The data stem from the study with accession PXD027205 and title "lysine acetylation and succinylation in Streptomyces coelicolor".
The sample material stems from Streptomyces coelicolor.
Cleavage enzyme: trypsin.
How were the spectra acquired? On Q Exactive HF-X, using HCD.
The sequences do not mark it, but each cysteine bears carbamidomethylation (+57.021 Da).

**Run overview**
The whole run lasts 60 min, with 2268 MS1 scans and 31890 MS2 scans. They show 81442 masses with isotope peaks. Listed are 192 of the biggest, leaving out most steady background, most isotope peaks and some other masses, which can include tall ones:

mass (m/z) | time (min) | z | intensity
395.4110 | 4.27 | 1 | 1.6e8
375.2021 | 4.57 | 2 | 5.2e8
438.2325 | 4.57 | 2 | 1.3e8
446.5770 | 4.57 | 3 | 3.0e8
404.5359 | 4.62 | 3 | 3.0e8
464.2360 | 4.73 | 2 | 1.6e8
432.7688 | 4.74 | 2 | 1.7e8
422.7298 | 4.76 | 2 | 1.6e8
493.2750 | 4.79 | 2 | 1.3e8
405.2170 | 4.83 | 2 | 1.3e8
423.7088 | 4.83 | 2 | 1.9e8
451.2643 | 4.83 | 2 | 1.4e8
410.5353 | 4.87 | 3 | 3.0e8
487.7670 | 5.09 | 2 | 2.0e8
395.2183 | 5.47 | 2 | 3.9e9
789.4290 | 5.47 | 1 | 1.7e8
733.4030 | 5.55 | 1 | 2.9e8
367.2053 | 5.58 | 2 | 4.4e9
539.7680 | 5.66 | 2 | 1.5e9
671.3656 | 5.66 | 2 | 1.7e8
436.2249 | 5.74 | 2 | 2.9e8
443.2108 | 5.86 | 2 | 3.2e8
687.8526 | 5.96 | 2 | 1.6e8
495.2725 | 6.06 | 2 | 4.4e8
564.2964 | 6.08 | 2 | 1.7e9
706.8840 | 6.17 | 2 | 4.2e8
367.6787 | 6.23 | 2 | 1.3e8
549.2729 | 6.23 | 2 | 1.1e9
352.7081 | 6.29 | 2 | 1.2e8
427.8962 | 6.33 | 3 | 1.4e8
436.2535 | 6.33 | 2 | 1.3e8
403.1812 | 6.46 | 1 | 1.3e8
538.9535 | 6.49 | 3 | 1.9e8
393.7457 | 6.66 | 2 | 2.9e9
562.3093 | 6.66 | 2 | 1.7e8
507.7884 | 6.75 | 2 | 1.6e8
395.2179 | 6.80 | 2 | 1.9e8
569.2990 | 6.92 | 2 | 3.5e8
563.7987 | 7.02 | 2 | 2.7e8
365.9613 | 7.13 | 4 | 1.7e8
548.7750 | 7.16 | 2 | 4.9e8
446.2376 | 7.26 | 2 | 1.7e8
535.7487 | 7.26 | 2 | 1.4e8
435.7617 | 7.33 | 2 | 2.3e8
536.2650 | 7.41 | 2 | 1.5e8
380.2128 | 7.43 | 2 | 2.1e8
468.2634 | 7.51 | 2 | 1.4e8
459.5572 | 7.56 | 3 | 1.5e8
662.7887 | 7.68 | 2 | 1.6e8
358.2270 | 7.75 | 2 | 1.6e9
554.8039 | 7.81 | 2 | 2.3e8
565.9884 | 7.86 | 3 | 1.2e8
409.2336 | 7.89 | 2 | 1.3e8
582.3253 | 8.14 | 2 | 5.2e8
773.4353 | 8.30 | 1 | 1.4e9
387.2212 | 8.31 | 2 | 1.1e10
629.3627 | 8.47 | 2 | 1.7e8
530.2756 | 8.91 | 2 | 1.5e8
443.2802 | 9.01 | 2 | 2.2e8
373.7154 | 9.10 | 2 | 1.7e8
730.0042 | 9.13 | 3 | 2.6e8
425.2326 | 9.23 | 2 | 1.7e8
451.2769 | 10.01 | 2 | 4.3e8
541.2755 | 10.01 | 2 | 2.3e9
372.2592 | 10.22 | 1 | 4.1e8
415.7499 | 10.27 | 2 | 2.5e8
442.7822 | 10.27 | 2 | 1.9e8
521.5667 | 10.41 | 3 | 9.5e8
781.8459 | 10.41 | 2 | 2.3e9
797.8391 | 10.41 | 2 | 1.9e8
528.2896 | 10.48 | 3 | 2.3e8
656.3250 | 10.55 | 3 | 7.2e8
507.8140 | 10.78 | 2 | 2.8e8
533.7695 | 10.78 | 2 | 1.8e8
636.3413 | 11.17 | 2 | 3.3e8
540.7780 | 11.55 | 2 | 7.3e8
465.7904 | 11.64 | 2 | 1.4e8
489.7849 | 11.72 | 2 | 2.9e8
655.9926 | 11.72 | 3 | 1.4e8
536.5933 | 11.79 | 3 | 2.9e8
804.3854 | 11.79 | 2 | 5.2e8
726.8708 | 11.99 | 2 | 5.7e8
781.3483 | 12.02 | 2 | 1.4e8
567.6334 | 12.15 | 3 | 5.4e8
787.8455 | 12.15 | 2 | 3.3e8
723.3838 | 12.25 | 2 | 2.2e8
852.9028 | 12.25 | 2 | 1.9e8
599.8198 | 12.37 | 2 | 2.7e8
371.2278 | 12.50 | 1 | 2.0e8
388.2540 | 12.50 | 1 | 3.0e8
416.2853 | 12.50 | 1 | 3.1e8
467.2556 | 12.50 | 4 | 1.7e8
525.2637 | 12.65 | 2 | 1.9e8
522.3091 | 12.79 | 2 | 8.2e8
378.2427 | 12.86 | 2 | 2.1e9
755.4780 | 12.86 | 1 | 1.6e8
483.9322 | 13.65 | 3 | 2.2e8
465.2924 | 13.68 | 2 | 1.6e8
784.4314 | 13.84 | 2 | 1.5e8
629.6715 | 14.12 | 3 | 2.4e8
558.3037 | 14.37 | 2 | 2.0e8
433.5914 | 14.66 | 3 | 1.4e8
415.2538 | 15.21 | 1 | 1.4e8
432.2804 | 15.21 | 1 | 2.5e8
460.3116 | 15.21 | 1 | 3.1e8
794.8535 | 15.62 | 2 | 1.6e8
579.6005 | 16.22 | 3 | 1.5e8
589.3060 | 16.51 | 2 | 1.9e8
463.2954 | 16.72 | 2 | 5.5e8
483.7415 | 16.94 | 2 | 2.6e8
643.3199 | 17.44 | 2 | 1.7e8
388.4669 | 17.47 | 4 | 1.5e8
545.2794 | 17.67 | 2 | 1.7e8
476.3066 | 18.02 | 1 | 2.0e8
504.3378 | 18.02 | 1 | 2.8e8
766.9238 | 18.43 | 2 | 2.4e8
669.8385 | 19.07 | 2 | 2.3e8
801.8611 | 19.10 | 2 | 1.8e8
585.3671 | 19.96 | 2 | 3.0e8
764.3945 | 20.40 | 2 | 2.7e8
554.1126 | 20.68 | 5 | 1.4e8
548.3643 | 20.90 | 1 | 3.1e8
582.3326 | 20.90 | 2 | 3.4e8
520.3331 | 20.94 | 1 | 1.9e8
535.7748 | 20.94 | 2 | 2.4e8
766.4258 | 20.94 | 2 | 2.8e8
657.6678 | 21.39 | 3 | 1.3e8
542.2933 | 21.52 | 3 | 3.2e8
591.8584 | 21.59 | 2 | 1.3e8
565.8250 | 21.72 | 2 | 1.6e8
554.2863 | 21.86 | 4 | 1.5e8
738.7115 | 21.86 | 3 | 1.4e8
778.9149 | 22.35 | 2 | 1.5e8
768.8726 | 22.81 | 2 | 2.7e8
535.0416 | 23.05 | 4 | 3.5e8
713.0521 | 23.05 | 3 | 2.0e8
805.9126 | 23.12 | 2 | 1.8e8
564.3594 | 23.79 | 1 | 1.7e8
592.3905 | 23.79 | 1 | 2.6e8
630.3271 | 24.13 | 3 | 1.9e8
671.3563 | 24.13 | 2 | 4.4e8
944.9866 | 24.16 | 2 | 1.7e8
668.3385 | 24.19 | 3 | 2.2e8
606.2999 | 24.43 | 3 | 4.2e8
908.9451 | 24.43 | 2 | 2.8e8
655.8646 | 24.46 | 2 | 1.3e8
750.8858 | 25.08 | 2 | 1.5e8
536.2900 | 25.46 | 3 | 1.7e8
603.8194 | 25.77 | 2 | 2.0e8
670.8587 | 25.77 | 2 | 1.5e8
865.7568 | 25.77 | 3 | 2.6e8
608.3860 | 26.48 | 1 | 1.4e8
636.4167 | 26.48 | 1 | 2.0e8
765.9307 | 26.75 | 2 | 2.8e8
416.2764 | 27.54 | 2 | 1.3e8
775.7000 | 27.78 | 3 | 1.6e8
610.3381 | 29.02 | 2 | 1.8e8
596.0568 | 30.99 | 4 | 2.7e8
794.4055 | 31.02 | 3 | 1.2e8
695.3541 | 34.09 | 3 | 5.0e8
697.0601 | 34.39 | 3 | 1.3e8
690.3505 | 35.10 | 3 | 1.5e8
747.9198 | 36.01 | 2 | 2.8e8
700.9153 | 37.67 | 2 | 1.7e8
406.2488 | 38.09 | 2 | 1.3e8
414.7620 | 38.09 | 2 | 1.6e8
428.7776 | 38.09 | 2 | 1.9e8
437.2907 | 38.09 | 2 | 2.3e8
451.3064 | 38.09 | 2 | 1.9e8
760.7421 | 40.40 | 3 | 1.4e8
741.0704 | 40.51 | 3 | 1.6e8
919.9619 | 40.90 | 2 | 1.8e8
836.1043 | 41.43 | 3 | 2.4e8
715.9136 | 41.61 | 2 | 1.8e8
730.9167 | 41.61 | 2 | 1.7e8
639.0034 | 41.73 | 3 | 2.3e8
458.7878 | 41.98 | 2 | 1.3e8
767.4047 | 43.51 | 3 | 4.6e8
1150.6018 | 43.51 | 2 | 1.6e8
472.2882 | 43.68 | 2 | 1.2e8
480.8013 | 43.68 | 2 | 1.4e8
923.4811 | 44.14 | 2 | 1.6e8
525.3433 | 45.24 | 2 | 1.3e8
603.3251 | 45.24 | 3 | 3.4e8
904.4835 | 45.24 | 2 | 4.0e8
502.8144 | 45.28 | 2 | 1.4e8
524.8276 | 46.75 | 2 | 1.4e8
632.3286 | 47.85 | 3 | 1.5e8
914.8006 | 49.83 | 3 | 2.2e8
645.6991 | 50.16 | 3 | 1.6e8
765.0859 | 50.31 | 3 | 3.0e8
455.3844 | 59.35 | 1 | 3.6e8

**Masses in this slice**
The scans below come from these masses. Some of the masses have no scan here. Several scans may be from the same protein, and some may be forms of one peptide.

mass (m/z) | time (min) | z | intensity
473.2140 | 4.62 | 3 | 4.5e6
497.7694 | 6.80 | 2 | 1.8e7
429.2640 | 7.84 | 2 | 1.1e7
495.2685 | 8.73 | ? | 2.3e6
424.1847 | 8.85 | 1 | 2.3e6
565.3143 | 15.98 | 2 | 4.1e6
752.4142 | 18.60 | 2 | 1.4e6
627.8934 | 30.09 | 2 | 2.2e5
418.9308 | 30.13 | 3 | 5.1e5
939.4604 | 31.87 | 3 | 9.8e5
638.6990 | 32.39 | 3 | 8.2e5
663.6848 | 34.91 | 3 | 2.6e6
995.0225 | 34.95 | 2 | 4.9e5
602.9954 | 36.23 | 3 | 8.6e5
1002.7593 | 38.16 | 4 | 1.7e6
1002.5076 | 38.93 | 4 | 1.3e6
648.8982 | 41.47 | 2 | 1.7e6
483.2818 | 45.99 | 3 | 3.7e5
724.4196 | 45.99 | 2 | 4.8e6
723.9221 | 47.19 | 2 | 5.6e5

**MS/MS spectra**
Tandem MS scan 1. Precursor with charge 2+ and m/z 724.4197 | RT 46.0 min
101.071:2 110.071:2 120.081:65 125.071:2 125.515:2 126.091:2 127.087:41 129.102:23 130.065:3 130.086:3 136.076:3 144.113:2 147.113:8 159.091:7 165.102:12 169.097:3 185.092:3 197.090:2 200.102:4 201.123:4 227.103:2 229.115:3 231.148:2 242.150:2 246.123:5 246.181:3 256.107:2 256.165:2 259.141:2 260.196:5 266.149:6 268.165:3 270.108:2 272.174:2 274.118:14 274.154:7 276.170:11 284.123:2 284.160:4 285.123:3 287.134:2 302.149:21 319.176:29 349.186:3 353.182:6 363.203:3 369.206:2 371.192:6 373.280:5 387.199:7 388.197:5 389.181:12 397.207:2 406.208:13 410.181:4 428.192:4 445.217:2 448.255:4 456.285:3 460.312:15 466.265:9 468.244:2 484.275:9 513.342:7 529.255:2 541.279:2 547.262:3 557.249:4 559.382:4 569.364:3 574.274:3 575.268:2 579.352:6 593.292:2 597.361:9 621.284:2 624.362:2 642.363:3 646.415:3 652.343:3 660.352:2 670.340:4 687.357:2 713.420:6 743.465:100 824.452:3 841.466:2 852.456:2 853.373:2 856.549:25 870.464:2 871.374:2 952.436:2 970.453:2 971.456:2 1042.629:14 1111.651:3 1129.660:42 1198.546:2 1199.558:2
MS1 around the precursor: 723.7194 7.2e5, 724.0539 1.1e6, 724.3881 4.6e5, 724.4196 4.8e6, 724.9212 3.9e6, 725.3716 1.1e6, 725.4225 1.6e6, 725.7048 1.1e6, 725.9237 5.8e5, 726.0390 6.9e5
Peptide call: FK[+43.0058]SWLPSVSLLK
How sure: 90%
Protein: Fructokinase (SCO1957, Q9Z508)
Peak identities:
  120.08 immonium F
  129.10 y1-H2O
  130.09 y1-NH3
  147.11 y1
  159.09 immonium W
  185.09 internal PS
  201.12 internal SL
  246.12 internal SW-CO
  256.11 internal SW-H2O
  259.14 internal K[+43.0058]S
  260.20 y2
  266.15 internal PSV-H2O
  274.12 internal SW
  284.16 internal PSV
  302.15 b2-NH3
  319.18 b2
  371.19 internal PSVS
  373.28 y3
  387.20 internal SWL
  388.20 b3-H2O
  389.18 b3-NH3
  406.21 b3
  445.22 internal K[+43.0058]SW
  460.31 y4
  484.28 internal PSVSL
  559.38 y5
  574.27 b4-H2O
  597.36 internal PSVSLL
  642.36 b11-H2O²⁺
  646.42 y6
  687.36 b5-H2O
  743.47 y7
  856.55 y8
  1042.63 y9
  1111.65 y10-H2O
  1129.66 y10

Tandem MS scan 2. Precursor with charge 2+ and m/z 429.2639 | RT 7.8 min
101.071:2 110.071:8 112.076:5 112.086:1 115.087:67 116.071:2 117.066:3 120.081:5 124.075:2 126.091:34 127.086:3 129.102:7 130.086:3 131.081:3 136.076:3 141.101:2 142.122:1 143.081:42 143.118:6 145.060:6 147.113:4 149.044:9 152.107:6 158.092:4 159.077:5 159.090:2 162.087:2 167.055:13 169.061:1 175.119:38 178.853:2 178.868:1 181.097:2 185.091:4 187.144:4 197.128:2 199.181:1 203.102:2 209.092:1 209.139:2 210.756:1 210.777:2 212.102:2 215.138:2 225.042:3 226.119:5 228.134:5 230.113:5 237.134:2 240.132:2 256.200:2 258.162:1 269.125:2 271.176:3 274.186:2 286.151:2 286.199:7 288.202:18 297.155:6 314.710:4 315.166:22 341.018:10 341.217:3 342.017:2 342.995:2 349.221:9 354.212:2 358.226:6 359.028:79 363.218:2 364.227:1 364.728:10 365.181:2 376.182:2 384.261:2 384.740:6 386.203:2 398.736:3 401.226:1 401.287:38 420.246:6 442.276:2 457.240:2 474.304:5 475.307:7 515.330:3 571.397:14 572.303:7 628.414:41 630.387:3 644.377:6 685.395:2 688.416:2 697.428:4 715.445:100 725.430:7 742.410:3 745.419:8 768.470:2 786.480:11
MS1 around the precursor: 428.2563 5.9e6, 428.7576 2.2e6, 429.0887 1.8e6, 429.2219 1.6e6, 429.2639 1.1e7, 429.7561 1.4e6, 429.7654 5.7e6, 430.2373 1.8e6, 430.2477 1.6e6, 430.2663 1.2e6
Peptide call: AASGK[+42.0106]ILR
How sure: 99%
Protein: 4-coumarate:CoA ligase (4CL-2, Q9K3W1)
Peak identities:
  112.09 immonium R-NH3
  115.09 a2
  117.07 internal SG-CO
  126.09 immonium K(ac)-NH3
  131.08 internal AS-CO
  143.08 b2
  143.12 immonium K(ac)
  145.06 internal SG
  158.09 y1-NH3
  159.08 internal AS
  175.12 y1
  212.10 b3-H2O
  228.13 internal GK[+42.0106]
  230.11 b3
  269.13 b4-H2O
  271.18 y2-NH3
  286.20 y4²⁺
  288.20 y2
  297.16 internal SGK[+42.0106]-H2O
  314.71 y5²⁺
  315.17 internal SGK[+42.0106]
  341.22 internal GK[+42.0106]I
  349.22 y6-H2O²⁺
  358.23 y6²⁺
  384.26 y3-NH3
  384.74 y7-H2O²⁺
  386.20 internal ASGK[+42.0106]
  401.29 y3
  457.24 b5
  571.40 y4
  628.41 y5
  697.43 y6-H2O
  715.45 y6
  768.47 y7-H2O
  786.48 y7

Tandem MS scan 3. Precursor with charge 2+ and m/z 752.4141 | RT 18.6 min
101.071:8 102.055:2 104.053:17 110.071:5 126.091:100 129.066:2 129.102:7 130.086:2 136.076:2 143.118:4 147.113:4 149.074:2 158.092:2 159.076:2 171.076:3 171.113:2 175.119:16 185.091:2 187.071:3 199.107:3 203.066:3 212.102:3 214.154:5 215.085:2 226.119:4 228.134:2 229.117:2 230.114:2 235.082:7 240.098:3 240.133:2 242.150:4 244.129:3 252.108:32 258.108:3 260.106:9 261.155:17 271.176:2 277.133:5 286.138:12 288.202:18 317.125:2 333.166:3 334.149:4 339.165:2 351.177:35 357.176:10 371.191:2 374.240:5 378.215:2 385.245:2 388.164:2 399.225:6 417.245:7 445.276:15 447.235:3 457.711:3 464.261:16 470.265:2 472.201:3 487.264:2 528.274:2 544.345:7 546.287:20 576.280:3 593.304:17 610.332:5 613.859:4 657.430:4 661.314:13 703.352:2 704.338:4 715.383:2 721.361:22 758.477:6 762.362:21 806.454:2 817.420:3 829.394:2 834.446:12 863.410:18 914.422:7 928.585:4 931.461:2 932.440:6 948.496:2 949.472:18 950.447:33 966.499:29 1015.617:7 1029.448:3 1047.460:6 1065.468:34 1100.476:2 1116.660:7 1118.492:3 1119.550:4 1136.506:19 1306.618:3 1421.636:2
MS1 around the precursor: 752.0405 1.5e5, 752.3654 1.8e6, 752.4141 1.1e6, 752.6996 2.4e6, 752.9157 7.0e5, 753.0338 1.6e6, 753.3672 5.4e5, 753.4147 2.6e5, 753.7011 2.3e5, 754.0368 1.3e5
Peptide call: AGMQTSK[+42.0106]TIVAINK
How sure: 99%
Protein: Electron transfer flavoprotein, alpha subunit (SCO1081, Q9K418)
Peak identities:
  101.07 a2
  104.05 immonium M
  126.09 immonium K(ac)-NH3
  129.07 b2
  129.10 y1-H2O
  130.09 y1-NH3
  143.12 immonium K(ac)
  147.11 y1
  244.13 y2-NH3
  260.11 b3
  261.16 y2
  374.24 y3
  388.16 b4
  445.28 y4
  544.35 y5
  613.86 y11-H2O²⁺
  657.43 y6
  758.48 y7
  829.39 b8-H2O
  928.59 y8
  1015.62 y9
  1116.66 y10

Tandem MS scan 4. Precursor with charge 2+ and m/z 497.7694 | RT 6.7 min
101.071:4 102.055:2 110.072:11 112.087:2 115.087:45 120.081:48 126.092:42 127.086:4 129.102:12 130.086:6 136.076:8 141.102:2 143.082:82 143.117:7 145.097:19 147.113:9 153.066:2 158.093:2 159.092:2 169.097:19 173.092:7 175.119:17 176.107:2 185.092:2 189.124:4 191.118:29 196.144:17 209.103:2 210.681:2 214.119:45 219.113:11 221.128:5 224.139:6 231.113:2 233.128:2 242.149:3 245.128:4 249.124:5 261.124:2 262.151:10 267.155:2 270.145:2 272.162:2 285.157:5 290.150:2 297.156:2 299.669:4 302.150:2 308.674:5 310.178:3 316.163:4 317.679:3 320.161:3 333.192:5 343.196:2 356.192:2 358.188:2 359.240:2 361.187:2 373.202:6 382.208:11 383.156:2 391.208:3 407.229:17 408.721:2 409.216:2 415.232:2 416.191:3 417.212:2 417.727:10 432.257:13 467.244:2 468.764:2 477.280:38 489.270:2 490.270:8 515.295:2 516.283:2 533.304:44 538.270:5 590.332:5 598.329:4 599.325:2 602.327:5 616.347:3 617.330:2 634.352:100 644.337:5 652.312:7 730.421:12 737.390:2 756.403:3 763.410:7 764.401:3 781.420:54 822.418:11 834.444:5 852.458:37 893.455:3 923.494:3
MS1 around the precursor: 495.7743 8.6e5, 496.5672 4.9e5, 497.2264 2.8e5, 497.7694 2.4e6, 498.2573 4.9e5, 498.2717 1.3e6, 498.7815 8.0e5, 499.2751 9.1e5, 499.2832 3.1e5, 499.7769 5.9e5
Peptide call: AAAFTTK[+42.0106]SR
How sure: 99%
Protein: Electron transfer flavoprotein, alpha subunit (SCO1081, Q9K418)
Peak identities:
  112.09 immonium R-NH3
  115.09 a2
  120.08 immonium F
  126.09 immonium K(ac)-NH3
  143.08 b2
  143.12 immonium K(ac)
  158.09 y1-NH3
  175.12 y1
  191.12 internal AF-CO
  214.12 b3
  219.11 internal AF
  221.13 internal FT-CO
  231.11 internal FT-H2O
  245.13 y2-NH3
  249.12 internal FT
  262.15 y2
  267.16 y4²⁺
  272.16 internal TK[+42.0106]
  290.15 internal AAF
  302.15 internal AFT-H2O
  308.67 y5-H2O²⁺
  317.68 y5²⁺
  320.16 internal AFT
  333.19 a4
  361.19 b4
  382.21 y6-H2O²⁺
  415.23 y3-NH3
  417.73 y7-H2O²⁺
  432.26 y3
  515.30 y4-H2O
  516.28 y4-NH3
  533.30 y4
  616.35 y5-H2O
  617.33 y5-NH3
  634.35 y5
  763.41 y6-H2O
  764.40 y6-NH3
  781.42 y6
  834.44 y7-H2O
  852.46 y7
  923.49 y8

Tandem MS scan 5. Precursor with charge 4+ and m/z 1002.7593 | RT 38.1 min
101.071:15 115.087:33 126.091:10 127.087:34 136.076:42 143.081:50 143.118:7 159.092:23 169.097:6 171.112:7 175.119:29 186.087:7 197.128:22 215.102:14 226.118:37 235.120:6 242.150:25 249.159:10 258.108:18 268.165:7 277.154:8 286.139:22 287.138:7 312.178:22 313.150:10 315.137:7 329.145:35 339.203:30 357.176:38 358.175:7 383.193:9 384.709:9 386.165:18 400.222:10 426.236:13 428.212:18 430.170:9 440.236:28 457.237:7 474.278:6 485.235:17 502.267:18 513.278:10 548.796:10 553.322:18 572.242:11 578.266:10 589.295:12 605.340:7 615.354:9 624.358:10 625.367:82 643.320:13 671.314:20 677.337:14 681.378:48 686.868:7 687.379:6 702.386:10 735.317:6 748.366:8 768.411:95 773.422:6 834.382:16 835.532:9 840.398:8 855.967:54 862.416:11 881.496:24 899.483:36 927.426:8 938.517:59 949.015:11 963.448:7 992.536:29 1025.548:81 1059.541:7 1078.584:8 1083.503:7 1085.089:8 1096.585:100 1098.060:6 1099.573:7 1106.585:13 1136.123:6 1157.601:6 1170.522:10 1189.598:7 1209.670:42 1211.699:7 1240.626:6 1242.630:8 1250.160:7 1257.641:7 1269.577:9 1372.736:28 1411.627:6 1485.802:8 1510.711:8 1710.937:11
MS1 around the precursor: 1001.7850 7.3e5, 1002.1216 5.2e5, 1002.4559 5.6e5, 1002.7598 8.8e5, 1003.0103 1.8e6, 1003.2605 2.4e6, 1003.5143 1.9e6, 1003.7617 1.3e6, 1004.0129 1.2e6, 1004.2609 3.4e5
Peptide call: AAVDAGWYPHTNQVGQTGK[+42.0106]SVSPQLYIASGISGAIQHR via the M+1 peak
How sure: 98%
Protein: Electron transfer flavoprotein, alpha subunit (SCO1081, Q9K418)
Peak identities:
  101.07 immonium Q
  115.09 a2
  126.09 immonium K(ac)-NH3
  136.08 immonium Y
  143.08 b2
  143.12 immonium K(ac)
  159.09 immonium W
  171.11 internal AV
  175.12 y1
  186.09 internal GQ
  215.10 internal VD
  226.12 internal PQ
  235.12 internal PH
  242.15 b3
  249.16 internal LY-CO
  277.15 internal LY
  286.14 internal AVD
  312.18 y2
  313.15 internal SPQ
  339.20 internal PQL
  357.18 b4
  384.71 y7²⁺
  400.22 a5
  426.24 internal SPQL
  428.21 b5
  430.17 internal DAGW
  440.24 y3
  457.24 a6
  485.24 b6
  502.27 internal PQLY
  513.28 y10²⁺
  548.80 y11²⁺
  553.32 y4
  578.27 internal PHTNQ
  605.34 y12²⁺
  624.36 y5
  625.37 y5 iso1
  643.32 a7
  671.31 b7
  677.34 internal PHTNQV
  681.38 y6
  686.87 y13²⁺
  768.41 y7
  834.38 b8
  855.97 y16²⁺
  881.50 y8
  899.48 y17²⁺
  927.43 b18²⁺
  938.52 y9
  949.02 y18²⁺
  992.54 y19²⁺
  1025.55 y10
  1078.58 y11-H2O
  1096.59 y11
  1209.67 y12
  1372.74 y13
  1411.63 b13
  1510.71 b14
  1710.94 y16

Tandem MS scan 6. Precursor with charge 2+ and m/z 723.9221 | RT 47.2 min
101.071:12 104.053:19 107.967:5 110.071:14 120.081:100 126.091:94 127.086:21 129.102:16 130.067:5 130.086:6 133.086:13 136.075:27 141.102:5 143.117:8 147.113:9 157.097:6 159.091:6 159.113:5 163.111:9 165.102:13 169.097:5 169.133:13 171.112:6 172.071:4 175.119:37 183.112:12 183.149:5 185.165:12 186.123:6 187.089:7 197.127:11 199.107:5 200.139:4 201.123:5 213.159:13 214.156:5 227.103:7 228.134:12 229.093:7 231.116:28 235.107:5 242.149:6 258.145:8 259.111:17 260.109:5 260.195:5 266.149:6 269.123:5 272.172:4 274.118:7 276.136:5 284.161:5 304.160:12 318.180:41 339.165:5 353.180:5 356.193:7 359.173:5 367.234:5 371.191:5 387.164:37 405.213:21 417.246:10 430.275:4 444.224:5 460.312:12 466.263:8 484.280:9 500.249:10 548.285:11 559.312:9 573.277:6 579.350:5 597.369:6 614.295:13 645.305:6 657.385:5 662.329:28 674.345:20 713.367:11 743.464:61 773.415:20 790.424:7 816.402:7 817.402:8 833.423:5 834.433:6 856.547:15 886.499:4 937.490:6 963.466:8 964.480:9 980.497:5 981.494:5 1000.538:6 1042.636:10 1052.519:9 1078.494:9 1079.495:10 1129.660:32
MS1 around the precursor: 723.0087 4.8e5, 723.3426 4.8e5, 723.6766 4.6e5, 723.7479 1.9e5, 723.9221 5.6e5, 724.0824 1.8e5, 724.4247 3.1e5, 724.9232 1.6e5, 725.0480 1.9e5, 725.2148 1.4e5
Relative to scan 1, this peptide measures about 1.00 Da lighter. Recurring here: scan 1's y1, y2, y4, y7, y8, y9 and y10. Shifted by that mass: that scan's b2 to 318.18, b3 to 405.21.
Peptide call: FK[+42.0106]SWLPSVSLLK
How sure: 99%
Protein: Fructokinase (SCO1957, Q9Z508)
Peak identities:
  120.08 immonium F
  126.09 immonium K(ac)-NH3
  129.10 y1-H2O
  130.09 y1-NH3
  143.12 immonium K(ac)
  147.11 y1
  159.09 immonium W
  260.20 y2
  266.15 internal PSV-H2O
  284.16 internal PSV
  318.18 b2
  371.19 internal PSVS
  405.21 b3
  444.22 internal K[+42.0106]SW
  460.31 y4
  484.28 internal PSVSL
  573.28 b4-H2O
  743.46 y7
  856.55 y8
  1042.64 y9
  1129.66 y10

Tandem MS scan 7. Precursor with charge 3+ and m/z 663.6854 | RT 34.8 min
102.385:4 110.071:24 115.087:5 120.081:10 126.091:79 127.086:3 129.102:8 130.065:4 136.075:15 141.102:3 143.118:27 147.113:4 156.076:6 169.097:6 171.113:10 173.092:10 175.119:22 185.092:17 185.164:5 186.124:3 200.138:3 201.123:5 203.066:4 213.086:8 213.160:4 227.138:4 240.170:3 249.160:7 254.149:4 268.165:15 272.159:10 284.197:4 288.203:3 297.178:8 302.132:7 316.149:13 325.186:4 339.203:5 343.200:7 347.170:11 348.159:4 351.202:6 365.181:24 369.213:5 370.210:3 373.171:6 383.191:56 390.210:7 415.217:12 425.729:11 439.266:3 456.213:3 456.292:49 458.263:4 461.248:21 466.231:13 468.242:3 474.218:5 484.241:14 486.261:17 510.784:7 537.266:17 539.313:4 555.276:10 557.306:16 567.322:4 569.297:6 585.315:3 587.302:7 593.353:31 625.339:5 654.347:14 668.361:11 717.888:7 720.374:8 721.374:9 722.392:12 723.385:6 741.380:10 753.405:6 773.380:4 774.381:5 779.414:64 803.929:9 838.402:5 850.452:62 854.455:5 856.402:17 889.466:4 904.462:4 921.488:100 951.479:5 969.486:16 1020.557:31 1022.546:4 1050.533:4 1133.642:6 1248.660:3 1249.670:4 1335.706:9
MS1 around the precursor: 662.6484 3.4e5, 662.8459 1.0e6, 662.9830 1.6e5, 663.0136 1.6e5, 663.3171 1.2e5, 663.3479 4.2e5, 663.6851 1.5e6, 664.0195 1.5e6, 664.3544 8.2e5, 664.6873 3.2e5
Peptide call: DPK[+42.0106]TAVSDLVAAGEHPALR
How sure: 95%
Protein: Indole-3-glycerol phosphate synthase 1 (trpC1, O68814)
Peak identities:
  110.07 immonium H
  126.09 immonium K(ac)-NH3
  141.10 internal PA-CO
  143.12 immonium K(ac)
  169.10 internal PA
  171.11 internal AV
  173.09 internal TA
  175.12 y1
  185.09 a2
  185.16 internal LV-CO
  203.07 internal SD
  213.09 b2
  213.16 internal LV
  240.17 internal PK[+42.0106]-CO
  254.15 internal K[+42.0106]T-H2O
  268.17 internal PK[+42.0106]
  272.16 internal K[+42.0106]T
  284.20 internal LVA
  288.20 y2
  297.18 y5²⁺
  302.13 internal VSD
  316.15 internal SDL
  351.20 internal PK[+42.0106]T-H2O
  365.18 b3-H2O
  369.21 internal PK[+42.0106]T
  373.17 internal AVSD
  383.19 b3
  390.21 y7²⁺
  415.22 internal VSDL
  425.73 y8²⁺
  439.27 y4-NH3
  456.29 y4
  461.25 y9²⁺
  466.23 b4-H2O
  484.24 b4
  510.78 y10²⁺
  537.27 b5-H2O
  555.28 b5
  567.32 y11²⁺
  593.35 y5
  625.34 y18³⁺
  654.35 b6
  717.89 y14²⁺
  722.39 y6
  741.38 b7
  753.41 y15²⁺
  779.41 y7
  803.93 y16²⁺
  850.45 y8
  856.40 b8
  904.46 y9-NH3
  921.49 y9
  951.48 b9-H2O
  969.49 b9
  1020.56 y10
  1133.64 y11
  1248.66 y12
  1249.67 y12 iso1
  1335.71 y13

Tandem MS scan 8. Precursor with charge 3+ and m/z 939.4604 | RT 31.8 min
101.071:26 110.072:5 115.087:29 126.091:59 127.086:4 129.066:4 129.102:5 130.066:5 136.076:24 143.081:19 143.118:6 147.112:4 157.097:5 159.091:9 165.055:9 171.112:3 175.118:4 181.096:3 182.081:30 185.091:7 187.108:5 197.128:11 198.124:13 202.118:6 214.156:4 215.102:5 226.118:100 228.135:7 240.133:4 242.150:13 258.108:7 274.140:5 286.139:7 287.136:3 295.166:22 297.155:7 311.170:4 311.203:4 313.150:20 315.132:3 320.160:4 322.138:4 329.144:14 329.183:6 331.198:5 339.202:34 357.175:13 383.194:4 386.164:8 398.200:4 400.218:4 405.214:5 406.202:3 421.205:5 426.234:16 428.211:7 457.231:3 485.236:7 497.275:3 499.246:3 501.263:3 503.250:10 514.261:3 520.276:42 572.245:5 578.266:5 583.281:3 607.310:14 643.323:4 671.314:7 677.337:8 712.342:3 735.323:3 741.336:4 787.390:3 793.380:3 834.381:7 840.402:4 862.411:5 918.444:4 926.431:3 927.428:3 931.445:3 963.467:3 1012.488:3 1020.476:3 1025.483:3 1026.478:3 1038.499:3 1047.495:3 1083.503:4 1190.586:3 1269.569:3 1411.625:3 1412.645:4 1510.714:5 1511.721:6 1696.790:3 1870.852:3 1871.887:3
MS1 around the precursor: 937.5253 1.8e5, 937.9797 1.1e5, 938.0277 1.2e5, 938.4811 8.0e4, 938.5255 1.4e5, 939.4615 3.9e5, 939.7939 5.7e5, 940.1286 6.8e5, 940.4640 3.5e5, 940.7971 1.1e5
Peptide call: AAVDAGWYPHTNQVGQTGK[+42.0106]SVSPQLY
How sure: 99%
Protein: Electron transfer flavoprotein, alpha subunit (SCO1081, Q9K418)
Peak identities:
  101.07 immonium Q
  110.07 immonium H
  115.09 a2
  126.09 immonium K(ac)-NH3
  136.08 immonium Y
  143.08 b2
  143.12 immonium K(ac)
  159.09 immonium W
  182.08 y1
  214.16 a3
  242.15 b3
  274.14 internal SVS
  286.14 internal AVD
  287.14 internal GQT
  295.17 y2
  313.15 internal SPQ
  329.18 a4
  339.20 internal PQL
  357.18 b4
  400.22 a5
  405.21 y3-H2O
  406.20 y3-NH3
  426.23 internal SPQL
  428.21 b5
  485.24 b6
  503.25 y4-NH3
  520.28 y4
  578.27 internal PHTNQ
  607.31 y5
  643.32 a7
  671.31 b7
  677.34 internal PHTNQV
  834.38 b8
  918.44 b18-H2O²⁺
  927.43 b18²⁺
  931.45 b9
  1012.49 b19²⁺
  1047.50 b20-NH3²⁺
  1411.63 b13
  1510.71 b14
  1511.72 b14 iso1

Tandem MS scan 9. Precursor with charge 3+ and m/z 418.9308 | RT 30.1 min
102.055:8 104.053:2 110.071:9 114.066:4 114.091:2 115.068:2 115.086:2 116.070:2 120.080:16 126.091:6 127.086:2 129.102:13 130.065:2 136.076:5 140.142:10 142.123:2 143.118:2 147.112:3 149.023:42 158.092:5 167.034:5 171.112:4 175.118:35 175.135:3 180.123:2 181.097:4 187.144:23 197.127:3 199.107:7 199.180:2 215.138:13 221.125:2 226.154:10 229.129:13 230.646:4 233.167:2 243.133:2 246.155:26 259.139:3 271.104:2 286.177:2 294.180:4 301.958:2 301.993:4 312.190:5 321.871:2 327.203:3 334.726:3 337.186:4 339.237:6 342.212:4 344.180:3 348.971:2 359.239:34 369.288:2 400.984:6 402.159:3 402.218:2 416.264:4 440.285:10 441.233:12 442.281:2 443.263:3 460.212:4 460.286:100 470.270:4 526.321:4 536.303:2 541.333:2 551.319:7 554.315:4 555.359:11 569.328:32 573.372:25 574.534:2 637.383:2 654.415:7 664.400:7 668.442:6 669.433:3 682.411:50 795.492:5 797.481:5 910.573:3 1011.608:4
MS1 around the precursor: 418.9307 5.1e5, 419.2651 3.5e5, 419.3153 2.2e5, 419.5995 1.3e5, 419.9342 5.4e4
Peptide call: KPTLELLTLAR
How sure: 99%
Protein: Electron transfer flavoprotein, alpha subunit (SCO1081, Q9K418)
Peak identities:
  102.06 immonium E
  115.07 y2-NH3²⁺
  158.09 y1-NH3
  171.11 internal PT-CO
  175.12 y1
  180.12 y3²⁺
  181.10 internal PT-H2O
  187.14 internal TL-CO
  197.13 internal TL-H2O
  199.11 internal PT
  215.14 internal TL
  226.15 b2
  229.13 y2-NH3
  230.65 y4²⁺
  243.13 internal LE
  246.16 y2
  286.18 internal TLA
  294.18 internal PTL-H2O
  312.19 internal PTL
  327.20 b3
  334.73 y6-H2O²⁺
  342.21 y3-NH3
  344.18 internal TLE
  359.24 y3
  440.29 b4
  441.23 internal PTLE
  443.26 y4-NH3
  460.29 y4
  541.33 a5
  551.32 b5-H2O
  554.32 internal PTLEL
  555.36 y5-H2O
  569.33 b5
  573.37 y5
  654.42 a6
  664.40 b6-H2O
  668.44 y6-H2O
  669.43 y6-NH3
  682.41 b6
  795.49 b7
  797.48 y7-H2O
  910.57 y8-H2O
  1011.61 y9-H2O

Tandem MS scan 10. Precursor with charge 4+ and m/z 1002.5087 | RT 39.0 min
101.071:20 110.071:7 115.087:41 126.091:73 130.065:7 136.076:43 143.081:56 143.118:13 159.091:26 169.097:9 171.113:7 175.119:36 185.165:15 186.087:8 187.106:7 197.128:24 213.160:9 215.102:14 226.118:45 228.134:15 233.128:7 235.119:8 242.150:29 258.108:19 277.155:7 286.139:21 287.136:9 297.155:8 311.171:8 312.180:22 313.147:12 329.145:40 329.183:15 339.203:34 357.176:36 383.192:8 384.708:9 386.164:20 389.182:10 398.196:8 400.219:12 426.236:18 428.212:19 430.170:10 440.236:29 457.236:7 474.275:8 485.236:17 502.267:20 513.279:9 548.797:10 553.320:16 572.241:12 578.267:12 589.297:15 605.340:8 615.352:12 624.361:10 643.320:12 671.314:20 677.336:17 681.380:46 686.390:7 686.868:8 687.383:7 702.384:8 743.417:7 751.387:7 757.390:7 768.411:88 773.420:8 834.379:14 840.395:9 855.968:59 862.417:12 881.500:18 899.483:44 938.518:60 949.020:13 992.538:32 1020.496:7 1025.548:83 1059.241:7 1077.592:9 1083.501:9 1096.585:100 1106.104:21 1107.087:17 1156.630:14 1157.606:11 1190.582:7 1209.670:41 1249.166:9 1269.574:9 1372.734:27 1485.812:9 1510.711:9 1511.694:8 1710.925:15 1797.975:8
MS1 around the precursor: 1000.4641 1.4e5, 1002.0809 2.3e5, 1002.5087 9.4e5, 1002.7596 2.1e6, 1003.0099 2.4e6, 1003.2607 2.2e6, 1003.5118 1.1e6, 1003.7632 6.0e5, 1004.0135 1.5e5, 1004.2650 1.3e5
Relative to scan 8, the neutral mass is about 1190.65 Da heavier. The peaks in common include that scan's b2, b3, b4, b5, b6, b7, b8 and b14. Shifted by that mass: scan 8's y1 to 1372.73 (y13 here), y2 to 1485.81 (y14 here), y4 to 1710.93 (y16 here), y5 to 1797.98 (y17 here).
Peptide call: AAVDAGWYPHTNQVGQTGK[+42.0106]SVSPQLYIASGISGAIQHR
How sure: 99%
Protein: Electron transfer flavoprotein, alpha subunit (SCO1081, Q9K418)
Peak identities:
  101.07 immonium Q
  110.07 immonium H
  115.09 a2
  126.09 immonium K(ac)-NH3
  136.08 immonium Y
  143.08 b2
  143.12 immonium K(ac)
  159.09 immonium W
  169.10 internal SV-H2O
  171.11 internal AV
  175.12 y1
  186.09 internal GQ
  187.11 internal SV
  215.10 internal VD
  226.12 internal PQ
  228.13 internal QV
  235.12 internal PH
  242.15 b3
  277.16 internal LY
  286.14 internal AVD
  287.14 internal GQT
  312.18 y2
  329.18 a4
  339.20 internal PQL
  357.18 b4
  384.71 y7²⁺
  400.22 a5
  426.24 internal SPQL
  428.21 b5
  430.17 internal DAGW
  440.24 y3
  485.24 b6
  502.27 internal PQLY
  513.28 y10²⁺
  548.80 y11²⁺
  553.32 y4
  578.27 internal PHTNQ
  605.34 y12²⁺
  615.35 internal PQLYI
  624.36 y5
  643.32 a7
  671.31 b7
  677.34 internal PHTNQV
  681.38 y6
  686.39 internal PQLYIA
  686.87 y13²⁺
  743.42 y14²⁺
  751.39 y7-NH3
  768.41 y7
  834.38 b8
  855.97 y16²⁺
  881.50 y8
  899.48 y17²⁺
  938.52 y9
  949.02 y18²⁺
  992.54 y19²⁺
  1025.55 y10
  1077.59 y20²⁺
  1096.59 y11
  1106.10 y21²⁺
  1156.63 y22²⁺
  1209.67 y12
  1249.17 y24²⁺
  1372.73 y13
  1485.81 y14
  1510.71 b14
  1710.93 y16
  1797.98 y17

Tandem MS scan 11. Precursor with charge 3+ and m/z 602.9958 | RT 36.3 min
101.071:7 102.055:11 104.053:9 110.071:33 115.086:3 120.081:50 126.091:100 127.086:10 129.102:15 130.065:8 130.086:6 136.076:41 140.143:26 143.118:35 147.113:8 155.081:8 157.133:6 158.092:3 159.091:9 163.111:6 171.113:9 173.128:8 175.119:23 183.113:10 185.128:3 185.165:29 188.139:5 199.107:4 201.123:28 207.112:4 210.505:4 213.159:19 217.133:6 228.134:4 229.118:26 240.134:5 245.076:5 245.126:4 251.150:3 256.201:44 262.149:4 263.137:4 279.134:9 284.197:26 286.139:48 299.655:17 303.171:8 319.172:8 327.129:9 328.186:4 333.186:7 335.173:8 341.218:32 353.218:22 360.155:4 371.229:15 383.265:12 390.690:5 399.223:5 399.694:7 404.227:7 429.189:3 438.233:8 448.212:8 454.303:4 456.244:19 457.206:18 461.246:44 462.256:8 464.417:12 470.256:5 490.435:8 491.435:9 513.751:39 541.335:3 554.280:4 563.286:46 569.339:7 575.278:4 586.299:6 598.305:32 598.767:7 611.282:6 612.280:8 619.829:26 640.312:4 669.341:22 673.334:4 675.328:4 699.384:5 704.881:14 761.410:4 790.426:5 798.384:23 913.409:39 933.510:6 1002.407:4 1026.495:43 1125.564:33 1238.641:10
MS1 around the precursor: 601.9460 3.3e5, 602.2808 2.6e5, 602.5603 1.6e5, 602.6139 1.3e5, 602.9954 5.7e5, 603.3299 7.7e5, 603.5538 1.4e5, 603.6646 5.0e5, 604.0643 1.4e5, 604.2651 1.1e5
Peptide call: LDGLK[+42.0106]IVLDEAHGAASR
How sure: 99%
Protein: Phosphoglucosamine mutase (glmM, Q53876)
Peak identities:
  102.06 immonium E
  110.07 immonium H
  126.09 immonium K(ac)-NH3
  143.12 immonium K(ac)
  158.09 y1-NH3
  171.11 internal GL
  175.12 y1
  185.17 internal IV-CO
  201.12 a2
  213.16 internal IV
  229.12 b2
  245.08 internal DE
  245.13 y2-NH3
  256.20 internal LK[+42.0106]-CO
  262.15 y2
  284.20 internal LK[+42.0106]
  286.14 b3
  299.66 y6²⁺
  328.19 internal VLD
  333.19 y3
  335.17 y7²⁺
  341.22 internal GLK[+42.0106]
  371.23 a4
  383.27 internal K[+42.0106]IV
  390.69 y8-H2O²⁺
  399.22 b4
  399.69 y8²⁺
  404.23 y4
  454.30 internal GLK[+42.0106]I
  456.24 internal DGLK[+42.0106]
  457.21 y9²⁺
  461.25 y5
  513.75 y10²⁺
  554.28 y11-H2O²⁺
  563.29 y11²⁺
  598.31 y6
  619.83 y12²⁺
  669.34 y7
  704.88 y13²⁺
  798.38 y8
  913.41 y9
  1026.50 y10
  1125.56 y11
  1238.64 y12

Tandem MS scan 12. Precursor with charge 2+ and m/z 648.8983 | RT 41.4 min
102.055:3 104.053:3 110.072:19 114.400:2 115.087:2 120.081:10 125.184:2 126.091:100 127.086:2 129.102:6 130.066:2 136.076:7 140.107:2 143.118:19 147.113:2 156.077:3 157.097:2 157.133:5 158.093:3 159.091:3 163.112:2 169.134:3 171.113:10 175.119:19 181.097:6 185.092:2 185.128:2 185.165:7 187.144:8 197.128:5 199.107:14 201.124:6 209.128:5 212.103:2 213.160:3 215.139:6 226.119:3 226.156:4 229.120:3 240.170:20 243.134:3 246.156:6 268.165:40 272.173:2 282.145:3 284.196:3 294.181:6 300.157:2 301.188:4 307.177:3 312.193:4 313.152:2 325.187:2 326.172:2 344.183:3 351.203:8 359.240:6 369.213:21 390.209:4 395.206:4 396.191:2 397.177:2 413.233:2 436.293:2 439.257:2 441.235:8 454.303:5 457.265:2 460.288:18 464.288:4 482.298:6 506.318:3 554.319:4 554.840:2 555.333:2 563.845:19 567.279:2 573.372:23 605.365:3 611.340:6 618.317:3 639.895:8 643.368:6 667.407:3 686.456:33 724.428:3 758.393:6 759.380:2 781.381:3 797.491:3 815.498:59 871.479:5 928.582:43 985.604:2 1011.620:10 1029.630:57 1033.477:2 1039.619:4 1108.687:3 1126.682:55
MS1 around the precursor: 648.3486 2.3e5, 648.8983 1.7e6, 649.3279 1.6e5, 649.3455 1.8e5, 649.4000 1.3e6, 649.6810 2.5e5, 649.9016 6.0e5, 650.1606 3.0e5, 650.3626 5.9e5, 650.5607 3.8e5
Compared with scan 9, this peptide measures about 42.01 Da heavier. The peaks in common include that scan's y1, y2, y3, y4 and y5. Moved by the same mass: scan 9's b2 to 268.17, b3 to 369.21, b4 to 482.30, b5 to 611.34, b6 to 724.43.
Peptide call: K[+42.0106]PTLELLTLAR
How sure: 99%
Protein: Electron transfer flavoprotein, alpha subunit (SCO1081, Q9K418)
Peak identities:
  102.06 immonium E
  126.09 immonium K(ac)-NH3
  143.12 a1
  157.13 internal LA-CO
  158.09 y1-NH3
  171.11 internal PT-CO
  175.12 y1
  181.10 internal PT-H2O
  185.13 internal LA
  187.14 internal TL-CO
  197.13 internal TL-H2O
  199.11 internal PT
  215.14 internal TL
  240.17 a2
  243.13 internal LE
  246.16 y2
  268.17 b2
  294.18 internal PTL-H2O
  312.19 internal PTL
  326.17 internal TLE-H2O
  344.18 internal TLE
  351.20 b3-H2O
  359.24 y3
  369.21 b3
  441.24 internal PTLE
  454.30 a4
  457.27 internal TLEL
  460.29 y4
  464.29 b4-H2O
  482.30 b4
  506.32 y9-H2O²⁺
  554.32 internal PTLEL
  554.84 y10-H2O²⁺
  555.33 y10-NH3²⁺
  563.85 y10²⁺
  573.37 y5
  611.34 b5
  639.90 p-H2O²⁺
  667.41 internal PTLELL
  686.46 y6
  724.43 b6
  797.49 y7-H2O
  815.50 y7
  928.58 y8
  1011.62 y9-H2O
  1029.63 y9
  1126.68 y10

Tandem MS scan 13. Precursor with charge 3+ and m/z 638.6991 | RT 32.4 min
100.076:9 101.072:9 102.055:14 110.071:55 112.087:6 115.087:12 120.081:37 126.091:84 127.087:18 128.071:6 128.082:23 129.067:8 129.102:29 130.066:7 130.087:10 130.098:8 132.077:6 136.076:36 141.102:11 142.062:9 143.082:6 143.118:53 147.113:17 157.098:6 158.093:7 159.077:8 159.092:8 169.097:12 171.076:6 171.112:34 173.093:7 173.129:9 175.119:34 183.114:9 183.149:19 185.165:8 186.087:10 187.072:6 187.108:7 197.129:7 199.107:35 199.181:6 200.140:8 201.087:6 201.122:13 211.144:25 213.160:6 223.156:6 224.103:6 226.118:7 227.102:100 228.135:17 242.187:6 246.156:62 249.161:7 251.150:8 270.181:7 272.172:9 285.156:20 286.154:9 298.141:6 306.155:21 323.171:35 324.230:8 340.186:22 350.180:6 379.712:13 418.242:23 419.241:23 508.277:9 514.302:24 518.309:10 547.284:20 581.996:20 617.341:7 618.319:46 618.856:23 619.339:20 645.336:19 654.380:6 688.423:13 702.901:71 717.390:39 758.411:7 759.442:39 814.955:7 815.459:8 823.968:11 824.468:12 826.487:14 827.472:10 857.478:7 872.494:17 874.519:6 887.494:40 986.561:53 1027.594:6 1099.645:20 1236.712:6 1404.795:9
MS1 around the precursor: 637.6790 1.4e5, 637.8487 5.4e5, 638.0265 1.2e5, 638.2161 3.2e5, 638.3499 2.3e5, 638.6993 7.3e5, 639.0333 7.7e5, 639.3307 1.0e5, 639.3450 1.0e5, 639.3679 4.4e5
Peptide call: VAPEIPAHIVK[+42.0106]VAESGVR
How sure: 99%
Protein: Indole-3-glycerol phosphate synthase 1 (trpC1, O68814)
Peak identities:
  102.06 immonium E
  110.07 immonium H
  112.09 immonium R-NH3
  126.09 immonium K(ac)-NH3
  143.12 a2
  158.09 y1-NH3
  171.11 b2
  175.12 y1
  298.14 internal APE
  306.16 internal PAH
  340.19 internal PEI
  418.24 y4
  419.24 internal IPAH
  508.28 internal PEIPA
  514.30 b10²⁺
  518.31 internal PAHIV
  547.28 y5
  582.00 y16³⁺
  618.32 y6
  618.86 y11²⁺
  645.34 internal PEIPAH
  654.38 y12²⁺
  702.90 y13²⁺
  717.39 y7
  759.44 y14²⁺
  814.96 y15-H2O²⁺
  815.46 y15-NH3²⁺
  823.97 y15²⁺
  824.47 y15²⁺ iso1
  872.49 y16²⁺
  887.49 y8
  986.56 y9
  1027.59 b10
  1099.65 y10
  1236.71 y11
  1404.80 y13

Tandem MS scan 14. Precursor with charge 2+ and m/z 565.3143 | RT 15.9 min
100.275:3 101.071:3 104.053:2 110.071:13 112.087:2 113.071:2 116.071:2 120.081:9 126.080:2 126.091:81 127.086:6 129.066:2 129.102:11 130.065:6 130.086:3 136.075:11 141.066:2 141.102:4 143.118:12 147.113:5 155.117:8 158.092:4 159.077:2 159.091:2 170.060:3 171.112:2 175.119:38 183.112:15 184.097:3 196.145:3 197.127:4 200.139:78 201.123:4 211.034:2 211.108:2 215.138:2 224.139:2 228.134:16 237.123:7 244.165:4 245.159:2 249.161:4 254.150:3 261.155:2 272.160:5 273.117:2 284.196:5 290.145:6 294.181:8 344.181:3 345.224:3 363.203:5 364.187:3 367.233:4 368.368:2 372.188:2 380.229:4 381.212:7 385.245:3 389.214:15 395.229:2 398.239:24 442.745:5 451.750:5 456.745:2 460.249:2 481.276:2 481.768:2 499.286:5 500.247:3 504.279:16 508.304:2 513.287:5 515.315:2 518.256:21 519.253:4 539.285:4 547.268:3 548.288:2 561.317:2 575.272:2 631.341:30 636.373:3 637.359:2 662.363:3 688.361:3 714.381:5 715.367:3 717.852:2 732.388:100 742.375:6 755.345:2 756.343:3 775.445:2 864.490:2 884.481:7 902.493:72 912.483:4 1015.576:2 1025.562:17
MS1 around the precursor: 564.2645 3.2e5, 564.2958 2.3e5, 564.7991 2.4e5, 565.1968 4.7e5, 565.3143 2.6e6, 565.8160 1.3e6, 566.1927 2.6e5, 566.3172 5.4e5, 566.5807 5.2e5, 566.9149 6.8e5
Peptide call: NLK[+42.0106]TLEVDR
How sure: 99%
Protein: Indole-3-glycerol phosphate synthase 1 (trpC1, O68814)
Peak identities:
  112.09 immonium R-NH3
  126.09 immonium K(ac)-NH3
  143.12 immonium K(ac)
  158.09 y1-NH3
  175.12 y1
  197.13 internal TL-H2O
  200.14 a2
  211.11 b2-NH3
  215.14 internal TL
  228.13 b2
  244.17 internal K[+42.0106]T-CO
  254.15 internal K[+42.0106]T-H2O
  272.16 internal K[+42.0106]T
  273.12 y2-NH3
  284.20 internal LK[+42.0106]
  290.15 y2
  344.18 internal TLE
  367.23 internal LK[+42.0106]T-H2O
  372.19 y3-NH3
  380.23 b3-H2O
  381.21 b3-NH3
  385.25 internal LK[+42.0106]T
  389.21 y3
  398.24 b3
  442.75 y7-H2O²⁺
  451.75 y7²⁺
  481.28 b4-H2O
  499.29 b4
  500.25 y4-H2O
  518.26 y4
  631.34 y5
  714.38 y6-H2O
  715.37 y6-NH3
  732.39 y6
  884.48 y7-H2O
  902.49 y7
  1015.58 y8

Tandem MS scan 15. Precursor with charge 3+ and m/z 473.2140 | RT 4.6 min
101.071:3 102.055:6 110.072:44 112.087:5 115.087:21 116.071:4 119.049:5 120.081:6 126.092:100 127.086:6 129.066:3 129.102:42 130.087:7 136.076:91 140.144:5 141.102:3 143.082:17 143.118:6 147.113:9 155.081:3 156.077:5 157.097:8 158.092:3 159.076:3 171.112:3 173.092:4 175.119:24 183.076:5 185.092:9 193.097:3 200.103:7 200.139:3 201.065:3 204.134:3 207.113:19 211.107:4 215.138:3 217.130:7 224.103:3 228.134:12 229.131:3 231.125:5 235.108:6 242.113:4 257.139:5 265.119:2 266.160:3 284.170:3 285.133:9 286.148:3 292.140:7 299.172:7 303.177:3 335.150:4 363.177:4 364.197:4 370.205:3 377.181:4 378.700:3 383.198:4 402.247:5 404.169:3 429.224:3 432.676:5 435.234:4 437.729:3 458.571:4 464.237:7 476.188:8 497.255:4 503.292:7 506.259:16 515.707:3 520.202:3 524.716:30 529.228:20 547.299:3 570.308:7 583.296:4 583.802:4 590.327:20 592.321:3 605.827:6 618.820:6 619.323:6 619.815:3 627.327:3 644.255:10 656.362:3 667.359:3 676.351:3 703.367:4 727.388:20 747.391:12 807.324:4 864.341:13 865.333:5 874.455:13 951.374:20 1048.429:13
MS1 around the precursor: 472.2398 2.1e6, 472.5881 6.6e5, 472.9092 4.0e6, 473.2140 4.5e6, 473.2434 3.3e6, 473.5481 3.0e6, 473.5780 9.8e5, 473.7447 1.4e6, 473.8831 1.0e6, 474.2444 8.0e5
Peptide call: AAGK[+42.0106]PSGYDGHCR
How sure: 99%
Protein: Glutamate--tRNA ligase (gltX, O86528)
Peak identities:
  110.07 immonium H
  112.09 immonium R-NH3
  115.09 a2
  126.09 immonium K(ac)-NH3
  136.08 immonium Y
  143.08 b2
  143.12 immonium K(ac)
  158.09 y1-NH3
  175.12 y1
  200.10 b3
  224.10 internal PSG-H2O
  242.11 internal PSG
  265.12 y4²⁺
  299.17 internal AGK[+42.0106]
  335.15 y2
  370.21 b4
  404.17 y6²⁺
  432.68 y7²⁺
  476.19 y8²⁺
  515.71 y9-H2O²⁺
  520.20 internal PSGYD
  524.72 y9²⁺
  529.23 y4
  644.26 y5
  807.32 y6
  864.34 y7
  951.37 y8
  1048.43 y9

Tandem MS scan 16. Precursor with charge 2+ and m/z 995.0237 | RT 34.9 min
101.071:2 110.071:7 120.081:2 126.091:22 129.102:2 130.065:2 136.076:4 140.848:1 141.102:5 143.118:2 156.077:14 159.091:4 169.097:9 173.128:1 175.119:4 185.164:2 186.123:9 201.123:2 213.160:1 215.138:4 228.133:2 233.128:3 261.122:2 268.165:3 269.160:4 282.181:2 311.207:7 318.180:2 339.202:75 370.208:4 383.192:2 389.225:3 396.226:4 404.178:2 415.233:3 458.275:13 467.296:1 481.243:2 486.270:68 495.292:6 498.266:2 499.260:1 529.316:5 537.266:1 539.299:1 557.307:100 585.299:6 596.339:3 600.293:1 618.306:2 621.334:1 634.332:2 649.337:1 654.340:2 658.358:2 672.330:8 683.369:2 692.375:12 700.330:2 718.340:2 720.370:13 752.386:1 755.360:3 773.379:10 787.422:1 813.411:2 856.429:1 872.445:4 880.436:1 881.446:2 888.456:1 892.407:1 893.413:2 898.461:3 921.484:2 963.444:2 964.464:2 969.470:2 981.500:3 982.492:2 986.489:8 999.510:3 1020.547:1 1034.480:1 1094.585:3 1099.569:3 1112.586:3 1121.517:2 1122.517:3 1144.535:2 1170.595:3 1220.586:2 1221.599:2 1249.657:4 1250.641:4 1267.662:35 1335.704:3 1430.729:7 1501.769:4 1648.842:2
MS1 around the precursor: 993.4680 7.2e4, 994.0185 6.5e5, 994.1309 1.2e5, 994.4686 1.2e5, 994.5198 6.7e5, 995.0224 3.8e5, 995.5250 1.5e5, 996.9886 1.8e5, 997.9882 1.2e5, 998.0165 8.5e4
The same neutral mass as scan 7, in a different charge state and at about the same time. Recurring here: scan 7's b3, b6, b9, y1, y9, y10 and y13.
Peptide call: DPK[+42.0106]TAVSDLVAAGEHPALR
How sure: 90%
Protein: Indole-3-glycerol phosphate synthase 1 (trpC1, O68814)
Peak identities:
  110.07 immonium H
  126.09 immonium K(ac)-NH3
  143.12 immonium K(ac)
  175.12 y1
  383.19 b3
  537.27 b5-H2O
  634.33 b13²⁺
  654.34 b6
  921.48 y9
  969.47 b9
  1020.55 y10
  1249.66 b13-H2O
  1250.64 b13-NH3
  1267.66 b13
  1335.70 y13

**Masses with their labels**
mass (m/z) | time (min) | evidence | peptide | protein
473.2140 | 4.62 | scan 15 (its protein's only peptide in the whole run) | AAGK[+42.0106]PSGYDGHCR | gltX (rests on one peptide)
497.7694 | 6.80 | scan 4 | AAAFTTK[+42.0106]SR | Electron transfer flavoprotein, alpha subunit (Q9K418)
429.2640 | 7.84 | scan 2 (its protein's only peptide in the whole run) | AASGK[+42.0106]ILR | 4CL-2 (rests on one peptide)
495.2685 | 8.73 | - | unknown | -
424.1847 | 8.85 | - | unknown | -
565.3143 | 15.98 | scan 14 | NLK[+42.0106]TLEVDR | trpC1
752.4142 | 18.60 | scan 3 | AGMQTSK[+42.0106]TIVAINK | Electron transfer flavoprotein, alpha subunit (Q9K418)
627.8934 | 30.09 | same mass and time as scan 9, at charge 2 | KPTLELLTLAR | Electron transfer flavoprotein, alpha subunit (Q9K418)
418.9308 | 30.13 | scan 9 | KPTLELLTLAR | Electron transfer flavoprotein, alpha subunit (Q9K418)
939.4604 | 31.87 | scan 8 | AAVDAGWYPHTNQVGQTGK[+42.0106]SVSPQLY | Electron transfer flavoprotein, alpha subunit (Q9K418)
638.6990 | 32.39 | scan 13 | VAPEIPAHIVK[+42.0106]VAESGVR | trpC1
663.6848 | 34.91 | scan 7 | DPK[+42.0106]TAVSDLVAAGEHPALR | trpC1
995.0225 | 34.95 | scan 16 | DPK[+42.0106]TAVSDLVAAGEHPALR | trpC1
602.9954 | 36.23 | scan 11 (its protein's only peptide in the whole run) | LDGLK[+42.0106]IVLDEAHGAASR | glmM (rests on one peptide)
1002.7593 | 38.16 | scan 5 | AAVDAGWYPHTNQVGQTGK[+42.0106]SVSPQLYIASGISGAIQHR via the M+1 peak | Electron transfer flavoprotein, alpha subunit (Q9K418)
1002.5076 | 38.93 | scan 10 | AAVDAGWYPHTNQVGQTGK[+42.0106]SVSPQLYIASGISGAIQHR | Electron transfer flavoprotein, alpha subunit (Q9K418)
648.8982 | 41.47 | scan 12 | K[+42.0106]PTLELLTLAR | Electron transfer flavoprotein, alpha subunit (Q9K418)
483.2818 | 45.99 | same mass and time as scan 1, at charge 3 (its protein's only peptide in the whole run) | FK[+43.0058]SWLPSVSLLK | Fructokinase (Q9Z508) (rests on one peptide)
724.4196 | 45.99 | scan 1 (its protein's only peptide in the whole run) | FK[+43.0058]SWLPSVSLLK | Fructokinase (Q9Z508) (rests on one peptide)
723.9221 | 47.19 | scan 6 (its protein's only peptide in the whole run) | FK[+42.0106]SWLPSVSLLK | Fructokinase (Q9Z508) (rests on one peptide)

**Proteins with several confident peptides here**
- Scans 3, 4, 5, 8, 9, 10 and 12: 5 peptides of Electron transfer flavoprotein, alpha subunit (SCO1081, Q9K418). These scans cover residues 17-27, 133-141 and 235-286 of its 320 residues.
- Scans 7, 13, 14 and 16: 3 peptides of Indole-3-glycerol phosphate synthase 1 (trpC1, O68814). These scans cover residues 189-197, 203-220 and 247-265 of its 269 residues.